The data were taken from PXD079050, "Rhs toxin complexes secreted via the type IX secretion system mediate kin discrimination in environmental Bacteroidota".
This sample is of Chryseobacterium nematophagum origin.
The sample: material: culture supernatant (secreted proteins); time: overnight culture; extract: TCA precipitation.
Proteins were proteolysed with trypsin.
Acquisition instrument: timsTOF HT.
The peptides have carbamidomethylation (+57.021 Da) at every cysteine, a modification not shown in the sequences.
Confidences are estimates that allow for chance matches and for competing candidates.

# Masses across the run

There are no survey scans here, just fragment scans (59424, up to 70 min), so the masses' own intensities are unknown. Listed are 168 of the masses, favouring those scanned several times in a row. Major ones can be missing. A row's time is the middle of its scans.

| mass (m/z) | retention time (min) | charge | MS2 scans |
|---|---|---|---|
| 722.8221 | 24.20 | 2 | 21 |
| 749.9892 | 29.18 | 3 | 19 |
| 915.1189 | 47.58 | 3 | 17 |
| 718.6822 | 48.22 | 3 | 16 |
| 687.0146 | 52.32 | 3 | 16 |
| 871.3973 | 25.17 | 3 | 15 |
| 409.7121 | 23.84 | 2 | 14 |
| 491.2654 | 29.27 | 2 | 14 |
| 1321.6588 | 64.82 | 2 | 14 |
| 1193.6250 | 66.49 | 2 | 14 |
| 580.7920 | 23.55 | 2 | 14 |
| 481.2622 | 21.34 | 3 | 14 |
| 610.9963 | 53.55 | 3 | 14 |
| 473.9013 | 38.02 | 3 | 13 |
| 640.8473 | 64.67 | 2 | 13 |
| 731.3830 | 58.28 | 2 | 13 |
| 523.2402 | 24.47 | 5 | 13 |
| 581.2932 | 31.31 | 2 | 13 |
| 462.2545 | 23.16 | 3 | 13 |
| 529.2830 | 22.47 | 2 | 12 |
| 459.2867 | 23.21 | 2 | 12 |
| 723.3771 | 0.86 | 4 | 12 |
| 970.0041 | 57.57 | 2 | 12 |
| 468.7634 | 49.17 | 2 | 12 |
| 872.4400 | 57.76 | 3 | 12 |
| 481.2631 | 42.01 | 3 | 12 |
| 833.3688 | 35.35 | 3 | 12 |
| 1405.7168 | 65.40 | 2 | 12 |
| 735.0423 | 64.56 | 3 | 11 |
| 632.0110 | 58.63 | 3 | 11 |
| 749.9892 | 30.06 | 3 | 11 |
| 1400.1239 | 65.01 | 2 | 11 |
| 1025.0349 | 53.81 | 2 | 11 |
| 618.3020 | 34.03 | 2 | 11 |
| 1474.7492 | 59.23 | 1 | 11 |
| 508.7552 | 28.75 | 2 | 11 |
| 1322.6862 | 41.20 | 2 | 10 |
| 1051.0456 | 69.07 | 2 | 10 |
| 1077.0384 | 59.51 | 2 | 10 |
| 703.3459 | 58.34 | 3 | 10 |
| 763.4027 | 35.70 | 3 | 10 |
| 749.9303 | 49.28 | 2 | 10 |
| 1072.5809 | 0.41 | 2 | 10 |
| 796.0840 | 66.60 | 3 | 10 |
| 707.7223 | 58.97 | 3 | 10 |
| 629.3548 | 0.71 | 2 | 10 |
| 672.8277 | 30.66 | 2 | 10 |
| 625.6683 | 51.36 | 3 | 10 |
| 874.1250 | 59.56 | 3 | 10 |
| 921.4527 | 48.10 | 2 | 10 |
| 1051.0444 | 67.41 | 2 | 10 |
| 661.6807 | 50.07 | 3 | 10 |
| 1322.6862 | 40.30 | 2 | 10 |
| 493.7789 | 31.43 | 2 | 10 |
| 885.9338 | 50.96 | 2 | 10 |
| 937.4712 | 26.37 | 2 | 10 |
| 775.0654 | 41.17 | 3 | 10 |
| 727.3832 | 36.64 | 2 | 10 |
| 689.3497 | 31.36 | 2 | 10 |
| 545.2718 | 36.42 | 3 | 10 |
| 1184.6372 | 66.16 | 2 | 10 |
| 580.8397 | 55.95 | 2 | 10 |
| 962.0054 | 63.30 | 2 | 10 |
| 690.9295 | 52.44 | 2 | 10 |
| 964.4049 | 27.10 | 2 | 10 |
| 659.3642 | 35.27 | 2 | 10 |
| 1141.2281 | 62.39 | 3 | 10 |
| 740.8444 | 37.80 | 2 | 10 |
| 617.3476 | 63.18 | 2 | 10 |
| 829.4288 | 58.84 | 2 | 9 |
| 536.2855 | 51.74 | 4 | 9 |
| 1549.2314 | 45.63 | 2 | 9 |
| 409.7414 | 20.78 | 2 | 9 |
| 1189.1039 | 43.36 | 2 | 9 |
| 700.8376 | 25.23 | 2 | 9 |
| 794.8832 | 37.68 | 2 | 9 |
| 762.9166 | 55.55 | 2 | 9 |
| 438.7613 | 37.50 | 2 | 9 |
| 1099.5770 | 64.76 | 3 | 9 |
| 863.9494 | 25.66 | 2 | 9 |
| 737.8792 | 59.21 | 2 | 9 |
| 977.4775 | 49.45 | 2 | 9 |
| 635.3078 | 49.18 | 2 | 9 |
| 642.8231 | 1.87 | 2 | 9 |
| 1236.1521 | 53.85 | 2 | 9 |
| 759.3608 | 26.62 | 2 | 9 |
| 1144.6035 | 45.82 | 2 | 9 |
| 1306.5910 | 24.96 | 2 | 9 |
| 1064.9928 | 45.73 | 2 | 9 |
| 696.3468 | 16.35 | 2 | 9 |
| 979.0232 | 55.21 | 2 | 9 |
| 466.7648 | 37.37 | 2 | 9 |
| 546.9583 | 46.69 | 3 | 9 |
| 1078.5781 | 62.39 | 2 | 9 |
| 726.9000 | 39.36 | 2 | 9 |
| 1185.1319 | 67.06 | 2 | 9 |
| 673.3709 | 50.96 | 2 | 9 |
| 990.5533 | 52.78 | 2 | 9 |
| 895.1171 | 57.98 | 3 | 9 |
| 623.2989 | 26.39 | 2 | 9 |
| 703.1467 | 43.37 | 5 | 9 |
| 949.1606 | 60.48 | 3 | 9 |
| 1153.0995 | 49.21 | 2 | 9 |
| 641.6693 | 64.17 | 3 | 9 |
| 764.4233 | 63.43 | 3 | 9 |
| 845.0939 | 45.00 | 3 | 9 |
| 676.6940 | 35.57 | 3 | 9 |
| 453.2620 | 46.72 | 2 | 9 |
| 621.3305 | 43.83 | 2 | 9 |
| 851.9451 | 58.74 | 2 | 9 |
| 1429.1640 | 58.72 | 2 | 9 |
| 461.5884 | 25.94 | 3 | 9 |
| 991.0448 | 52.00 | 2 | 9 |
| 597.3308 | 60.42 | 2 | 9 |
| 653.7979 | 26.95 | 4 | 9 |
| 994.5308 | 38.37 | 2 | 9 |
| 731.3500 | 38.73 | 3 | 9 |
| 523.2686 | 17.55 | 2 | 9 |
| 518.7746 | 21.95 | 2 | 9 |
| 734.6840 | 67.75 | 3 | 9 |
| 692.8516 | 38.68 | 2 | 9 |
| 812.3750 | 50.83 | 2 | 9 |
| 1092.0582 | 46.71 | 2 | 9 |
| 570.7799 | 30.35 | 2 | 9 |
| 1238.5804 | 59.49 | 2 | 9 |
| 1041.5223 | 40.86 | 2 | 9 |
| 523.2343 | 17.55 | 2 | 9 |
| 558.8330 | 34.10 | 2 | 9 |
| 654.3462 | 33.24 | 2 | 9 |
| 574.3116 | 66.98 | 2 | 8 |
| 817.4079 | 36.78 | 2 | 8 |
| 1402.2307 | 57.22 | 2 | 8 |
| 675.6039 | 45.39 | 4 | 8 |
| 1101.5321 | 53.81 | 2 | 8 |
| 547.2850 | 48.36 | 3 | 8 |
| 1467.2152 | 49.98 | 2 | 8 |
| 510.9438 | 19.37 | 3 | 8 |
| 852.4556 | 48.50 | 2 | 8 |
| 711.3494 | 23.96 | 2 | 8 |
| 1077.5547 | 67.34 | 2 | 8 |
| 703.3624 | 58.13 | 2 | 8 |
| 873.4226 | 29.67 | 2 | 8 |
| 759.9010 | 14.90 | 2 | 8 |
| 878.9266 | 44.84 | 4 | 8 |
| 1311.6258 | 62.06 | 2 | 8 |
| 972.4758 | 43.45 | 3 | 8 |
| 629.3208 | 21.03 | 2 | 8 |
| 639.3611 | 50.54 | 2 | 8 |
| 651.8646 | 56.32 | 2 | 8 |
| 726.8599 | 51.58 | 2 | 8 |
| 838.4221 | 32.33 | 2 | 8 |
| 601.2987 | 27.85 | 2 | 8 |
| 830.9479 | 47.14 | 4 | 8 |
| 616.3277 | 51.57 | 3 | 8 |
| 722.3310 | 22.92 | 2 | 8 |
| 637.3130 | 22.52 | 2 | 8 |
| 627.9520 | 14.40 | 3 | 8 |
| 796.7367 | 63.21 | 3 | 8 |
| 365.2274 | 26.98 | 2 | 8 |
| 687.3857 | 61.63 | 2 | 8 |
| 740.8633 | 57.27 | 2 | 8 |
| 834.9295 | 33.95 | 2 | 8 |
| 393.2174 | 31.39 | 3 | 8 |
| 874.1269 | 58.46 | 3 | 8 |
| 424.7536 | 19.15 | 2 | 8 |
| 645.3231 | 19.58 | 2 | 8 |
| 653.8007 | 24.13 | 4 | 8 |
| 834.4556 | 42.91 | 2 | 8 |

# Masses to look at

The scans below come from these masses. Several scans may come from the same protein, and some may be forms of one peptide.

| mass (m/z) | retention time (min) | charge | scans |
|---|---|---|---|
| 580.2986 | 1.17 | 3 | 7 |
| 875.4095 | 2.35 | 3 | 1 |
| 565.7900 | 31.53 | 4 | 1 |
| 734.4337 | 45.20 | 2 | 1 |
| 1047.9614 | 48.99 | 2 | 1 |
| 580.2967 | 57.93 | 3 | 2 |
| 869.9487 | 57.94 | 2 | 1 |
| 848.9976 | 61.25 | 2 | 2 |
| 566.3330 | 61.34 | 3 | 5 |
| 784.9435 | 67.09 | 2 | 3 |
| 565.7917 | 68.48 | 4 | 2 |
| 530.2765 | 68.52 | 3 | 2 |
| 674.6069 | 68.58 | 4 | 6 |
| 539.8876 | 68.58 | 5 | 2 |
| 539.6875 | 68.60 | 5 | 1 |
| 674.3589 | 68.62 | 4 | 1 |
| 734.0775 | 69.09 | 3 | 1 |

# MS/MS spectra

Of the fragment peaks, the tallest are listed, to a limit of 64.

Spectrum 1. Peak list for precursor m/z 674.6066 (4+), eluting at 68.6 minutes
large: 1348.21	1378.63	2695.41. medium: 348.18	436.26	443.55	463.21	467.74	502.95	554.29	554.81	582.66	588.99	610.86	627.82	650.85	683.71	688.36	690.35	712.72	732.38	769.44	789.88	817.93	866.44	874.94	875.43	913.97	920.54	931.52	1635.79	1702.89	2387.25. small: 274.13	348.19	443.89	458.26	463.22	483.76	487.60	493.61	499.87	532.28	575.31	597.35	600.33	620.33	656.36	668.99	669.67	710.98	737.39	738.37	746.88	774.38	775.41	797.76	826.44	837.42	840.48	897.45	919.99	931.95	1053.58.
Labelled peaks: 348.19 -> y4; 463.21 -> y5; 690.35 -> y8; 837.42 -> y9; 467.74 -> y10^2; 443.55 -> y13^3; 738.37 -> y14^2; 919.99 -> y17^2; 436.26 -> b4; 554.29 -> b9^2; 610.86 -> b10^2; 620.33 -> b15^3; 2387.25 -> b21-18; 2695.41 -> parent
Suggested sequence: VAHKHHFHILFHEKPFAGVN[Deamidated]GSGK
Estimated probability: 85%
From: Glutamine synthetase type III (D1631_02470, A0A3M7TCB2)

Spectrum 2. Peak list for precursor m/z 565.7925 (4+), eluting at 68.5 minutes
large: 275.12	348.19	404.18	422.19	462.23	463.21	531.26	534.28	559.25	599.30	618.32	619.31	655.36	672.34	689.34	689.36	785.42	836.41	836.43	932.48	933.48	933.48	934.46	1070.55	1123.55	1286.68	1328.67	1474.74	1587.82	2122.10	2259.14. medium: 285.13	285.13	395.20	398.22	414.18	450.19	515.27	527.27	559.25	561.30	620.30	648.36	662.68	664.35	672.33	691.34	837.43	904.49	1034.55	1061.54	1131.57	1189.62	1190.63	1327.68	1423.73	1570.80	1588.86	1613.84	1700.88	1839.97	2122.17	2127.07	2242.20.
Labelled peaks: 348.19 -> y4; 462.23 -> y5; 561.30 -> y6; 618.32 -> y7; 689.36 -> y8; 836.43 -> y9; 933.48 -> y10; 1190.63 -> y12; 1327.68 -> y13; 664.35 -> y13^2; 1474.74 -> y14; 1587.82 -> y15; 1700.88 -> y16; 2122.10 -> y19; 1061.54 -> y19^2; 275.12 -> b2; 422.19 -> b3; 559.25 -> b4; 672.34 -> b5; 785.42 -> b6; 932.48 -> b7; 1423.73 -> b11; 1570.80 -> b12; 672.33 -> y8-17; 404.18 -> b3-18; 531.26 -> a4; 904.49 -> a7; 2259.14 -> parent; 285.13 -> int. HF; 395.20 -> int. HEK; 398.22 -> int. FHI; 414.18 -> int. FHE; 837.43 -> y9+i; 933.48 -> b7+i
Suggested sequence: HHFHILFHEKPFAGVNGSGK isolated at M+1
Estimated probability: 99%
From: Glutamine synthetase type III (D1631_02470, A0A3M7TCB2)

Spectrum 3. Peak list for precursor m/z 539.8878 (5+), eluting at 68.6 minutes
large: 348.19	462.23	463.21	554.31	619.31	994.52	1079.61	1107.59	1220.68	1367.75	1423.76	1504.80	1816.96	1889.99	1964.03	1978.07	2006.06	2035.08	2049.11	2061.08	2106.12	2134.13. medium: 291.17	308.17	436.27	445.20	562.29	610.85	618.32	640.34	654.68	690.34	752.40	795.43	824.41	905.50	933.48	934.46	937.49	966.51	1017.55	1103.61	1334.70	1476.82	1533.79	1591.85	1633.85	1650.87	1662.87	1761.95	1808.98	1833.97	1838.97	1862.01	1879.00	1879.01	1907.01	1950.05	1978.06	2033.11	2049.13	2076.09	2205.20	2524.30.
The same neutral mass as scan 1, in a different charge state and at about the same time. Shared peaks include that scan's b4, b9^2, b10^2, y4, y5 and y8.
Labelled peaks: 291.17 -> y3; 348.19 -> y4; 463.21 -> y5; 562.29 -> y6; 619.31 -> y7; 690.34 -> y8; 934.46 -> y10; 1838.97 -> y17; 308.17 -> b3; 436.27 -> b4; 994.52 -> b8; 1107.59 -> b9; 554.31 -> b9^2; 1220.68 -> b10; 610.85 -> b10^2; 1367.75 -> b11; 1504.80 -> b12; 1633.85 -> b13; 1761.95 -> b14; 2006.06 -> b16; 2134.13 -> b18; 445.20 -> y5-18; 966.51 -> a8; 1079.61 -> a9; 1476.82 -> a12; 1978.07 -> a16; 2106.12 -> a18
Suggested sequence: VAHKHHFHILFHEKPFAGVN[Deamidated]GSGK
Estimated probability: 95%
From: Glutamine synthetase type III (D1631_02470, A0A3M7TCB2)

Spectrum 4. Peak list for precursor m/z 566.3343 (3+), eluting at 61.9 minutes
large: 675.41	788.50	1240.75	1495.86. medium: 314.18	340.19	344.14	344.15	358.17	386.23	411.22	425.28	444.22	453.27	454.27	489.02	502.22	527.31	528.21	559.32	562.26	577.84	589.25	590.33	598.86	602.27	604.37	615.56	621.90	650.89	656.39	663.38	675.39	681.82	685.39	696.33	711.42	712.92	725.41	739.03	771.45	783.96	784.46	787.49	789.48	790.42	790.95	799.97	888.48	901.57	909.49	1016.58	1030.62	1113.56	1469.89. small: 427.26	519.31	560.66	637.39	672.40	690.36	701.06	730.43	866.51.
Labelled peaks: 604.37 -> y5; 675.41 -> y6; 788.50 -> y7; 901.57 -> y8; 1030.62 -> y9; 1240.75 -> y11; 344.15 -> b3; 909.49 -> b8; 386.23 -> y7-17^2; 340.19 -> int. PLE; 427.26 -> int. ELIA; 453.27 -> int. IPLE
Suggested sequence: IDDIPLELIAEISKK
Estimated probability: 99%
From: DUF1801 domain-containing protein (D1632_00045, A0A3M7LF43)

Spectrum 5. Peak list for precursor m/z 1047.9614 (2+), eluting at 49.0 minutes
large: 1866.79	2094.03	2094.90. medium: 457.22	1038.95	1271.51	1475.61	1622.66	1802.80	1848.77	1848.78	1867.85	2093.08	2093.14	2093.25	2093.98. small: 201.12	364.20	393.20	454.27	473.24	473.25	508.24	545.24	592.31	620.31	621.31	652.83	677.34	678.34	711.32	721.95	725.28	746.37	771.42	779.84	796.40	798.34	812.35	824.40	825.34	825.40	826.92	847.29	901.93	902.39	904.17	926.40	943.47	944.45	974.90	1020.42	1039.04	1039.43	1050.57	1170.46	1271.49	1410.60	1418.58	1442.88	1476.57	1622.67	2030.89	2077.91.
Labelled peaks: none
Suggested sequence: none found

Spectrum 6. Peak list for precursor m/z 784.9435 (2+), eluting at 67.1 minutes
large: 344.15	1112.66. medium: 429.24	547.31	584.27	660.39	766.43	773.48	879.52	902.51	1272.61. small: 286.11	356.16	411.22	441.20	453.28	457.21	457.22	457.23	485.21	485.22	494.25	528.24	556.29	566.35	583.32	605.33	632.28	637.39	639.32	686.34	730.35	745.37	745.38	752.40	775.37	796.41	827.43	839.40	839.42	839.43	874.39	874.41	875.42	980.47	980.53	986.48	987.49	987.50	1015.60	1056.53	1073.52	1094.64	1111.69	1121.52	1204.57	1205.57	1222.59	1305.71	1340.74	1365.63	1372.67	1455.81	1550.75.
Against scan 4, the neutral mass is about 128.11 Da lighter. Recurring here: scan 4's b3. Shifted by that mass: that scan's y6 to 547.31 (y5 here), y7 to 660.39 (y6 here), y8 to 773.48 (y7 here), y9 to 902.51 (y8 here), y11 to 1112.66 (y10 here).
Labelled peaks: 547.31 -> y5; 660.39 -> y6; 773.48 -> y7; 902.51 -> y8; 1015.60 -> y9; 1112.66 -> y10; 1455.81 -> y13; 344.15 -> b3; 457.23 -> b4; 796.41 -> b7; 1094.64 -> y10-18; 429.24 -> a4; 441.20 -> int. DDIP; 566.35 -> int. PLELI; 637.39 -> int. PLELIA
Suggested sequence: IDDIPLELIAEISK
Estimated probability: 99%
From: DUF1801 domain-containing protein (D1632_00045, A0A3M7LF43)

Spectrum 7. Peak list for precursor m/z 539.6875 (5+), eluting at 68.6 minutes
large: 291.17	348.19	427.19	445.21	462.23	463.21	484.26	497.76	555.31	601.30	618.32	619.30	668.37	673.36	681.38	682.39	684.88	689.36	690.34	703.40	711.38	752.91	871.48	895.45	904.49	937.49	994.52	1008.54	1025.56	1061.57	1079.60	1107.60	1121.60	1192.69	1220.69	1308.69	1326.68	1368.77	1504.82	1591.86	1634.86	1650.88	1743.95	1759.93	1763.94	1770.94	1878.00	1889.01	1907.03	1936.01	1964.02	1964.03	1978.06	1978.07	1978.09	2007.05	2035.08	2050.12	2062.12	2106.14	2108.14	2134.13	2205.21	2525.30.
Against scan 3, the neutral mass is about 1.00 Da lighter. Shared peaks include that scan's b8, b9, b10, b12, b18, y3 and y4.
Labelled peaks: 291.17 -> y3; 348.19 -> y4; 462.23 -> y5; 618.32 -> y7; 689.36 -> y8; 1061.57 -> y11; 994.52 -> b8; 497.76 -> b8^2; 1107.60 -> b9; 1220.69 -> b10; 1504.82 -> b12; 752.91 -> b12^2; 2134.13 -> b18; 445.21 -> y5-17; 601.30 -> y7-17; 555.31 -> b5-18; 1743.95 -> b14-18; 1079.60 -> a9; 1192.69 -> a10; 2106.14 -> a18
Suggested sequence: VAHKHHFHILFHEKPFAGVNGSGK
Estimated probability: 90%
From: Glutamine synthetase type III (D1631_02470, A0A3M7TCB2)

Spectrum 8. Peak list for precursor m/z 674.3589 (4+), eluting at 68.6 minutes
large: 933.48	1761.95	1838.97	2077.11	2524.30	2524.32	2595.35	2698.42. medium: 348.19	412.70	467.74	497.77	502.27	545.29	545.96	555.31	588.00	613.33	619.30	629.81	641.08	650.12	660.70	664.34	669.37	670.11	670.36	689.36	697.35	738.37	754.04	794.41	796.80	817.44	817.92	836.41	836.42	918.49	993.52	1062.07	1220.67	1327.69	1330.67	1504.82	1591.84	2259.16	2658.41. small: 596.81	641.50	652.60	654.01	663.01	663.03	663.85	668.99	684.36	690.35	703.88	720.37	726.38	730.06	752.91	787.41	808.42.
Same neutral mass as scan 7, at another charge and at about the same time. The peaks in common include that scan's b8^2, b10, b12, b12^2, y4 and y8.
Labelled peaks: 348.19 -> y4; 689.36 -> y8; 836.42 -> y9; 933.48 -> y10; 1327.69 -> y13; 664.34 -> y13^2; 794.41 -> y15^2; 613.33 -> y17^3; 2259.16 -> y20; 2524.32 -> y22; 2595.35 -> y23; 497.77 -> b8^2; 1220.67 -> b10; 1504.82 -> b12; 752.91 -> b12^2; 502.27 -> b12^3; 817.44 -> b13^2; 545.29 -> b13^3; 1761.95 -> b14; 669.37 -> b16^3; 2077.11 -> b17; 555.31 -> b5-18; 808.42 -> b13-18^2; 670.11 -> parent-17^4
Suggested sequence: VAHKHHFHILFHEKPFAGVNGSGK
Estimated probability: 99%
From: Glutamine synthetase type III (D1631_02470, A0A3M7TCB2)

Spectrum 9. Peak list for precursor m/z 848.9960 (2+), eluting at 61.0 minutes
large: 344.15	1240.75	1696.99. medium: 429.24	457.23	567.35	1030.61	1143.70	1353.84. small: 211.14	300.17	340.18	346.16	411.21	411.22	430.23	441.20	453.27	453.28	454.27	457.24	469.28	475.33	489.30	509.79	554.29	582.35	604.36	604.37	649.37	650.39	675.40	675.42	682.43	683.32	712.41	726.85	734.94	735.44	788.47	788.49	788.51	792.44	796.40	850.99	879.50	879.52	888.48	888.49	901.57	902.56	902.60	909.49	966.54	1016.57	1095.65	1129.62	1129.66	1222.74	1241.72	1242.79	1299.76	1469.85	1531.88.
The same neutral mass as scan 4, in a different charge state. Recurring here: scan 4's b3, b8, y5, y6, y7, y8, y9 and y11.
Labelled peaks: 475.33 -> y4; 604.36 -> y5; 675.40 -> y6; 788.49 -> y7; 901.57 -> y8; 1030.61 -> y9; 1143.70 -> y10; 1240.75 -> y11; 1353.84 -> y12; 734.94 -> y13^2; 792.44 -> y14^2; 344.15 -> b3; 457.23 -> b4; 554.29 -> b5; 796.40 -> b7; 909.49 -> b8; 1222.74 -> y11-18; 649.37 -> b6-18; 429.24 -> a4; 211.14 -> int. IP; 340.18 -> int. PLE; 453.27 -> int. IPLE; 735.44 -> y13^2+i
Suggested sequence: IDDIPLELIAEISKK
Estimated probability: 99%
From: DUF1801 domain-containing protein (D1632_00045, A0A3M7LF43)

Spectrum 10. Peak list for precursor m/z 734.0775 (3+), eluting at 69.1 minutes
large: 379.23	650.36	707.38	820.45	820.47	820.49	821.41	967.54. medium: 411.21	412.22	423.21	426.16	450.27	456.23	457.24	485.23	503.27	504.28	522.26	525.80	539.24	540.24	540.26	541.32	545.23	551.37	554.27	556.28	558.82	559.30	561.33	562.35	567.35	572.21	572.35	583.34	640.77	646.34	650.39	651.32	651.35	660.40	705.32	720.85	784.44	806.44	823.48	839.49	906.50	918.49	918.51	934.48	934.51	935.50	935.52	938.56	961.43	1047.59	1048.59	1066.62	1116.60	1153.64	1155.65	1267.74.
Labelled peaks: 650.36 -> y5; 707.38 -> y6; 820.47 -> y7; 967.54 -> y8; 1066.62 -> y9; 1153.64 -> y10; 485.23 -> b5; 556.28 -> b6; 821.41 -> b9; 934.51 -> b10; 1047.59 -> b11; 1048.59 -> y9-18; 539.24 -> b6-17; 1116.60 -> b12-18; 457.24 -> a5; 379.23 -> int. PPAI
Suggested sequence: LGANEAPPAIISVFIGSQLFR
Estimated probability: 99%
From: Glutamine synthetase type III (D1631_02470, A0A3M7TCB2)

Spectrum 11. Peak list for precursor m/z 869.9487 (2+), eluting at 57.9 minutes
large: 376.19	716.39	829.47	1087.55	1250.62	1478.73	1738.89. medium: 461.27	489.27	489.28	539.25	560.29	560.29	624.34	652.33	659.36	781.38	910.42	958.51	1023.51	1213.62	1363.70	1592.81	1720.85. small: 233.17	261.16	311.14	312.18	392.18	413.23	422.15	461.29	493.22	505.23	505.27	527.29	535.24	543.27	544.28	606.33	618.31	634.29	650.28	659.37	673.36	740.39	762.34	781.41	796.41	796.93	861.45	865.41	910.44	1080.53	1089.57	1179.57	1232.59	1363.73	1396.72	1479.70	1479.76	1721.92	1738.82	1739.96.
Labelled peaks: 312.18 -> y2; 413.23 -> y3; 560.29 -> y4; 659.36 -> y5; 716.39 -> y6; 829.47 -> y7; 958.51 -> y8; 1087.55 -> y9; 544.28 -> y9^2; 1250.62 -> y10; 1363.70 -> y11; 1478.73 -> y12; 796.41 -> y13^2; 261.16 -> b2; 376.19 -> b3; 489.27 -> b4; 652.33 -> b5; 781.38 -> b6; 910.42 -> b7; 1023.51 -> b8; 1080.53 -> b9; 1179.57 -> b10; 543.27 -> y4-17; 1232.59 -> y10-18; 673.36 -> y11-18^2; 233.17 -> a2; 461.27 -> a4; 624.34 -> a5; 1738.89 -> parent; 392.18 -> int. DLY; 422.15 -> int. YEE; 505.27 -> int. LDLY; 535.24 -> int. LYEE
Suggested sequence: FLDLYEEIGVFTHR
Estimated probability: 99%
From: Glutamine synthetase type III (D1631_02470, A0A3M7TCB2)

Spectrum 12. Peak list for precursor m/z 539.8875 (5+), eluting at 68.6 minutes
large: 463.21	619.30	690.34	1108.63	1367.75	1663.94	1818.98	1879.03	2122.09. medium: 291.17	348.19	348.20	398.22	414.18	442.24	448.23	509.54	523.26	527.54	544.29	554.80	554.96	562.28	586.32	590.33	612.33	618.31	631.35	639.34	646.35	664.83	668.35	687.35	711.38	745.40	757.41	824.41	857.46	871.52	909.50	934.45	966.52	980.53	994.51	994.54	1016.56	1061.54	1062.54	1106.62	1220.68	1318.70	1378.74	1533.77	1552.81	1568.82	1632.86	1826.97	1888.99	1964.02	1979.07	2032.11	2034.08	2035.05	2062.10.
Same precursor as scan 3 and at about the same time. Shared peaks include that scan's b11, y3, y4, y5, y6, y7, y8 and y10.
Labelled peaks: 291.17 -> y3; 348.19 -> y4; 463.21 -> y5; 562.28 -> y6; 619.30 -> y7; 690.34 -> y8; 934.45 -> y10; 1062.54 -> y11; 664.83 -> y13^2; 857.46 -> b7; 994.51 -> b8; 1220.68 -> b10; 1367.75 -> b11; 523.26 -> y11-17^2; 994.54 -> b16-18^2; 966.52 -> a8; 398.22 -> int. FHI; 414.18 -> int. FHE
Suggested sequence: VAHKHHFHILFHEKPFAGVN[Deamidated]GSGK
Estimated probability: 99%
From: Glutamine synthetase type III (D1631_02470, A0A3M7TCB2)

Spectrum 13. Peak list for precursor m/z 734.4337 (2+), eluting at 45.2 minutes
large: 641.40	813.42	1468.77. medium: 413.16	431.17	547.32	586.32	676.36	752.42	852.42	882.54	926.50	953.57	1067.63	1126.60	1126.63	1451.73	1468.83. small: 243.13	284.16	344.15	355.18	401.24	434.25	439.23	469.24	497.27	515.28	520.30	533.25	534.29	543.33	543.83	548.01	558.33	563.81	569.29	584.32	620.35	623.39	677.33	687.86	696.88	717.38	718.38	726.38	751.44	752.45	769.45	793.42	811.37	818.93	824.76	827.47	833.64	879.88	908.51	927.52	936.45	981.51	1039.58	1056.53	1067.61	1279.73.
Labelled peaks: 641.40 -> y6; 769.45 -> y7; 882.54 -> y8; 953.57 -> y9; 1067.63 -> y10; 401.24 -> b4; 515.28 -> b5; 586.32 -> b6; 827.47 -> b8; 752.42 -> y7-17; 284.16 -> b3-18; 497.27 -> b5-18; 569.29 -> b6-17; 558.33 -> a6
Suggested sequence: STLVNALQPGLNLK
Estimated probability: 90%
From: Small ribosomal subunit biogenesis GTPase RsgA (rsgA, A0A3M7LAT4)

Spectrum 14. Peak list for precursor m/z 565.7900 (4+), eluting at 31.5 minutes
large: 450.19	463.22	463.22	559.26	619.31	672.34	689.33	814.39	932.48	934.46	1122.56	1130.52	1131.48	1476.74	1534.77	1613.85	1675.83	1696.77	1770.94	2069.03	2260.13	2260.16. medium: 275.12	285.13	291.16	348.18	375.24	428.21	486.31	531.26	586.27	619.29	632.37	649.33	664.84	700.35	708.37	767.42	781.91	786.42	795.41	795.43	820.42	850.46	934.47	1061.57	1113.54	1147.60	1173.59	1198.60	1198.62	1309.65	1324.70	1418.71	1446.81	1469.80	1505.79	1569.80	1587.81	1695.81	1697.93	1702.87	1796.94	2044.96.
Compared with scan 12, the neutral mass is about 435.27 Da lighter. Shared peaks include that scan's y3, y4, y5, y7, y10 and y13^2. Moved by the same mass: scan 12's b8 to 559.26 (b4 here), b11 to 932.48 (b7 here).
Labelled peaks: 291.16 -> y3; 348.18 -> y4; 463.22 -> y5; 619.31 -> y7; 934.46 -> y10; 664.84 -> y13^2; 708.37 -> y19^3; 275.12 -> b2; 559.26 -> b4; 672.34 -> b5; 932.48 -> b7; 1198.60 -> b9; 1173.59 -> y12-18; 767.42 -> b6-18; 1309.65 -> b10-17; 531.26 -> a4; 2260.16 -> parent
Suggested sequence: HHFHILFHEKPFAGVN[Deamidated]GSGK
Estimated probability: 99%
From: Glutamine synthetase type III (D1631_02470, A0A3M7TCB2)

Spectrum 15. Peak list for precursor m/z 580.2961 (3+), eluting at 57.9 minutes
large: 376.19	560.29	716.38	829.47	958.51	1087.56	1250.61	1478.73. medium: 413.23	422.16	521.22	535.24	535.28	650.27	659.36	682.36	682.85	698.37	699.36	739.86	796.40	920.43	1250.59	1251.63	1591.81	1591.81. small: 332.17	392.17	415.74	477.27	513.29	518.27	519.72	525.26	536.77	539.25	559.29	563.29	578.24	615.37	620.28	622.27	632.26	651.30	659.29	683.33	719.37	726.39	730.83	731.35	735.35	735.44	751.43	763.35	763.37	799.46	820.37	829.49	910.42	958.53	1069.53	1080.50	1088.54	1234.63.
Same neutral mass as scan 11, in a different charge state and at about the same time. Shared peaks include that scan's y5, y6, y7, y8, y9, y10, y12 and y13^2.
Labelled peaks: 413.23 -> y3; 560.29 -> y4; 659.36 -> y5; 716.38 -> y6; 829.47 -> y7; 958.51 -> y8; 1087.56 -> y9; 1250.61 -> y10; 682.36 -> y11^2; 1478.73 -> y12; 739.86 -> y12^2; 1591.81 -> y13; 796.40 -> y13^2; 376.19 -> b3; 910.42 -> b7; 698.37 -> y6-18; 699.36 -> y6-17; 1069.53 -> y9-18; 535.28 -> y9-18^2; 731.35 -> y12-17^2; 763.37 -> b6-18; 422.16 -> int. YEE; 521.22 -> int. DLYE; 535.24 -> int. LYEE
Suggested sequence: FLDLYEEIGVFTHR
Estimated probability: 99%
From: Glutamine synthetase type III (D1631_02470, A0A3M7TCB2)

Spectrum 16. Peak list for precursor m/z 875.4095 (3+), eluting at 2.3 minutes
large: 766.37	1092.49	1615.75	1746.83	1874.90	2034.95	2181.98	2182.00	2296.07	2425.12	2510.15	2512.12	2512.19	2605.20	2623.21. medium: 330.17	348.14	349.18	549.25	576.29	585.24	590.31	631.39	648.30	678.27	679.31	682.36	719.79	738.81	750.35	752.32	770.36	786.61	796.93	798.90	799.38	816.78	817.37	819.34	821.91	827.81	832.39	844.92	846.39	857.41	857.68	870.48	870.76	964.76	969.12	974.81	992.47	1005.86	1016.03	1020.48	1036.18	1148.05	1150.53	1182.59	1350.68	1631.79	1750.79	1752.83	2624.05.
Labelled peaks: 1746.83 -> y14; 1874.90 -> y15; 2034.95 -> y16; 2181.98 -> y17; 1148.05 -> y18^2; 330.17 -> b3; 590.31 -> b5; 750.35 -> b6; 992.47 -> b8; 1615.75 -> y13-17; 549.25 -> int. LFCQ
Suggested sequence: LSELFCQNVFSEETMREYLTK
Estimated probability: 90%
From: Glutamine synthetase type III (D1631_02470, A0A3M7TCB2)

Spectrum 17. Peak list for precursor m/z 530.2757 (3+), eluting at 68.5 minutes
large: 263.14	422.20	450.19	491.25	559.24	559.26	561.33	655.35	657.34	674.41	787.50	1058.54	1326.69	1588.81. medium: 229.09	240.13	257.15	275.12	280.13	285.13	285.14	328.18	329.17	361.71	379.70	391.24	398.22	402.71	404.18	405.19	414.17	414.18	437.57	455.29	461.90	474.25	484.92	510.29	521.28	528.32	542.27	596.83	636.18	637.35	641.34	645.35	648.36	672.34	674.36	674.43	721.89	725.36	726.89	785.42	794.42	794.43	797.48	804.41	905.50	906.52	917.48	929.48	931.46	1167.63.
Compared with scan 14, the neutral mass is about 671.33 Da lighter. The peaks in common include that scan's b2, b4 and b5. Moved by the same mass, divided by the ion's charge: that scan's y10 to 263.14 (y2 here), y13^2 to 329.17 (y5^2 here).
Labelled peaks: 263.14 -> y2; 391.24 -> y3; 657.34 -> y5; 329.17 -> y5^2; 804.41 -> y6; 402.71 -> y6^2; 917.48 -> y7; 1167.63 -> y9; 275.12 -> b2; 422.20 -> b3; 559.26 -> b4; 280.13 -> b4^2; 672.34 -> b5; 785.42 -> b6; 1326.69 -> b10; 404.18 -> b3-18; 398.22 -> int. FHI; 414.18 -> int. FHE; 542.27 -> int. FHEK
Suggested sequence: HHFHILFHEKPF
Estimated probability: 99%
From: Glutamine synthetase type III (D1631_02470, A0A3M7TCB2)

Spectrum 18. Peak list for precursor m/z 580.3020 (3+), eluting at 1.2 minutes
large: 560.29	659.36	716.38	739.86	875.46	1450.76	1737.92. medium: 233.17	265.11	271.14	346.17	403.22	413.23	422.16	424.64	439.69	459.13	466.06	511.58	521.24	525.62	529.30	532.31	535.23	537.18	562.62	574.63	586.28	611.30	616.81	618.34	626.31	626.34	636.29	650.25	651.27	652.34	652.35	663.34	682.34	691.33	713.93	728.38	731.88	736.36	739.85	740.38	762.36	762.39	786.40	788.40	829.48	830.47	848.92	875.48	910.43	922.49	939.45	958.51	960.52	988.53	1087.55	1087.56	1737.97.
The same neutral mass as scan 11, in a different charge state, but 57 min earlier. Shared peaks include scan 11's b7, y3, y4, y5, y6, y7, y8 and y9.
Labelled peaks: 413.23 -> y3; 560.29 -> y4; 659.36 -> y5; 716.38 -> y6; 829.48 -> y7; 958.51 -> y8; 1087.55 -> y9; 682.34 -> y11^2; 739.86 -> y12^2; 652.34 -> b5; 910.43 -> b7; 616.81 -> y10-18^2; 233.17 -> a2; 574.63 -> parent-17^3; 422.16 -> int. YEE
Suggested sequence: FLDLYEEIGVFTHR
Estimated probability: 99%
From: Glutamine synthetase type III (D1631_02470, A0A3M7TCB2)

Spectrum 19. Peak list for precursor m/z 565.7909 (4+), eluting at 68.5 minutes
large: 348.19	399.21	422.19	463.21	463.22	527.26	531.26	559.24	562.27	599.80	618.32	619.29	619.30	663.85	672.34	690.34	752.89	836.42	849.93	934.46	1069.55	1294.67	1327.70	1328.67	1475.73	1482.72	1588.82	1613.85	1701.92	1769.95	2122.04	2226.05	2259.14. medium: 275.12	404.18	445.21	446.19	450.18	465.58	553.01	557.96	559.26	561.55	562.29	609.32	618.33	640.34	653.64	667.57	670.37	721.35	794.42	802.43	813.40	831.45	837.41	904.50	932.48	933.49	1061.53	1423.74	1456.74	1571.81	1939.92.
Same precursor as scan 14, but 37 min later. Recurring here: that scan's b2, b4, b5, b7, y4, y5, y7 and y10.
Labelled peaks: 348.19 -> y4; 463.22 -> y5; 562.29 -> y6; 619.30 -> y7; 690.34 -> y8; 837.41 -> y9; 934.46 -> y10; 1328.67 -> y13; 1475.73 -> y14; 1588.82 -> y15; 1701.92 -> y16; 275.12 -> b2; 422.19 -> b3; 559.24 -> b4; 672.34 -> b5; 932.48 -> b7; 1069.55 -> b8; 599.80 -> b9^2; 663.85 -> b10^2; 1423.74 -> b11; 849.93 -> b14^2; 445.21 -> y5-18; 446.19 -> y5-17; 1571.81 -> y15-17; 404.18 -> b3-18; 531.26 -> a4; 561.55 -> parent-17^4; 527.26 -> int. LFHE
Suggested sequence: HHFHILFHEKPFAGVN[Deamidated]GSGK
Estimated probability: 99%
From: Glutamine synthetase type III (D1631_02470, A0A3M7TCB2)

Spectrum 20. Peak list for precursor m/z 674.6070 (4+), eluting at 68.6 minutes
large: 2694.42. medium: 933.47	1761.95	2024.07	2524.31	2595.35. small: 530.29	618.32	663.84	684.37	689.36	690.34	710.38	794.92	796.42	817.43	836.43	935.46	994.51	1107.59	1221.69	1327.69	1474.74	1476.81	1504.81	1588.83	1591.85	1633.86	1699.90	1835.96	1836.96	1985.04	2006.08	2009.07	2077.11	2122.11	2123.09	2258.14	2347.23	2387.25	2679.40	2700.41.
Labelled peaks: 618.32 -> y7; 689.36 -> y8; 836.43 -> y9; 933.47 -> y10; 1327.69 -> y13; 1474.74 -> y14; 1985.04 -> y18; 2122.11 -> y19; 2387.25 -> y21; 796.42 -> y21^3; 2524.31 -> y22; 2595.35 -> y23; 710.38 -> b6; 994.51 -> b8; 1107.59 -> b9; 684.37 -> b11^2; 1504.81 -> b12; 1633.86 -> b13; 817.43 -> b13^2; 1761.95 -> b14; 2006.08 -> b16; 2077.11 -> b17; 2347.23 -> b20; 1476.81 -> a12; 2694.42 -> parent
Suggested sequence: VAHKHHFHILFHEKPFAGVNGSGK isolated at M+1
Estimated probability: 99%
From: Glutamine synthetase type III (D1631_02470, A0A3M7TCB2)

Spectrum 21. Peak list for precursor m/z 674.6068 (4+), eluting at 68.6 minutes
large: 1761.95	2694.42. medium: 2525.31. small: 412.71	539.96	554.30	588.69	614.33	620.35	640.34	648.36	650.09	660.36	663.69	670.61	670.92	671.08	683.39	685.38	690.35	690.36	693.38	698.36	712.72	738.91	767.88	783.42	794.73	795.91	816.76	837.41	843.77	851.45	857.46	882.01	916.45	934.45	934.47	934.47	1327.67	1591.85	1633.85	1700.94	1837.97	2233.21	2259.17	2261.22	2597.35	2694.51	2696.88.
The same precursor as scan 1 and at about the same time. Shared peaks include scan 1's b9^2, y8 and y9.
Labelled peaks: 690.35 -> y8; 837.41 -> y9; 934.47 -> y10; 851.45 -> y16^2; 2525.31 -> y22; 857.46 -> b7; 554.30 -> b9^2; 1633.85 -> b13; 1761.95 -> b14; 2233.21 -> b19; 783.42 -> b20^3; 916.45 -> y10-18
Suggested sequence: VAHKHHFHILFHEKPFAGVN[Deamidated]GSGK
Estimated probability: 75%
From: Glutamine synthetase type III (D1631_02470, A0A3M7TCB2), if the peptide is right

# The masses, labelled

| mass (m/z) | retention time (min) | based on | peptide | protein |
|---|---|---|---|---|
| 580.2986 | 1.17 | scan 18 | FLDLYEEIGVFTHR | Glutamine synthetase type III (A0A3M7TCB2) |
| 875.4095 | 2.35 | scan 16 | LSELFCQNVFSEETMREYLTK | Glutamine synthetase type III (A0A3M7TCB2) |
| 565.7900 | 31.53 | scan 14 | HHFHILFHEKPFAGVN[Deamidated]GSGK | Glutamine synthetase type III (A0A3M7TCB2) |
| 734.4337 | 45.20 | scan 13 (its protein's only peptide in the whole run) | STLVNALQPGLNLK | rsgA (rests on one peptide) |
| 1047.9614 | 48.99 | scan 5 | not assigned | - |
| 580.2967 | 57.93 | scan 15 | FLDLYEEIGVFTHR | Glutamine synthetase type III (A0A3M7TCB2) |
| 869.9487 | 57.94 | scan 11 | FLDLYEEIGVFTHR | Glutamine synthetase type III (A0A3M7TCB2) |
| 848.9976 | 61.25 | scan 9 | IDDIPLELIAEISKK | DUF1801 domain-containing protein (A0A3M7LF43) |
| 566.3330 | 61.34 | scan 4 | IDDIPLELIAEISKK | DUF1801 domain-containing protein (A0A3M7LF43) |
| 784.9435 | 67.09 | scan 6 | IDDIPLELIAEISK | DUF1801 domain-containing protein (A0A3M7LF43) |
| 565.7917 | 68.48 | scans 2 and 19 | HHFHILFHEKPFAGVNGSGK isolated at M+1 | Glutamine synthetase type III (A0A3M7TCB2) |
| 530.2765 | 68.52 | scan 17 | HHFHILFHEKPF | Glutamine synthetase type III (A0A3M7TCB2) |
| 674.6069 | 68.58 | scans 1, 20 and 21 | VAHKHHFHILFHEKPFAGVNGSGK isolated at M+1 | Glutamine synthetase type III (A0A3M7TCB2) |
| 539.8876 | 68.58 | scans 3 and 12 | VAHKHHFHILFHEKPFAGVN[Deamidated]GSGK | Glutamine synthetase type III (A0A3M7TCB2) |
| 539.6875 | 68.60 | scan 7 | VAHKHHFHILFHEKPFAGVNGSGK | Glutamine synthetase type III (A0A3M7TCB2) |
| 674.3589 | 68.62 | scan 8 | VAHKHHFHILFHEKPFAGVNGSGK | Glutamine synthetase type III (A0A3M7TCB2) |
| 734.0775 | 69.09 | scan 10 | LGANEAPPAIISVFIGSQLFR | Glutamine synthetase type III (A0A3M7TCB2) |

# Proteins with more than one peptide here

- Scans 1, 2, 3, 7, 8, 10, 11, 12, 14, 15, 16, 17, 18, 19 and 20: 6 peptides of Glutamine synthetase type III (D1631_02470, A0A3M7TCB2). These scans cover residues 29-49, 320-343, 401-421 and 572-585 of its 731 residues. Scan 21 may belong here too.
- Scans 4, 6 and 9: 2 peptides of DUF1801 domain-containing protein (D1632_00045, A0A3M7LF43). These scans cover residues 121-135 of its 151 residues.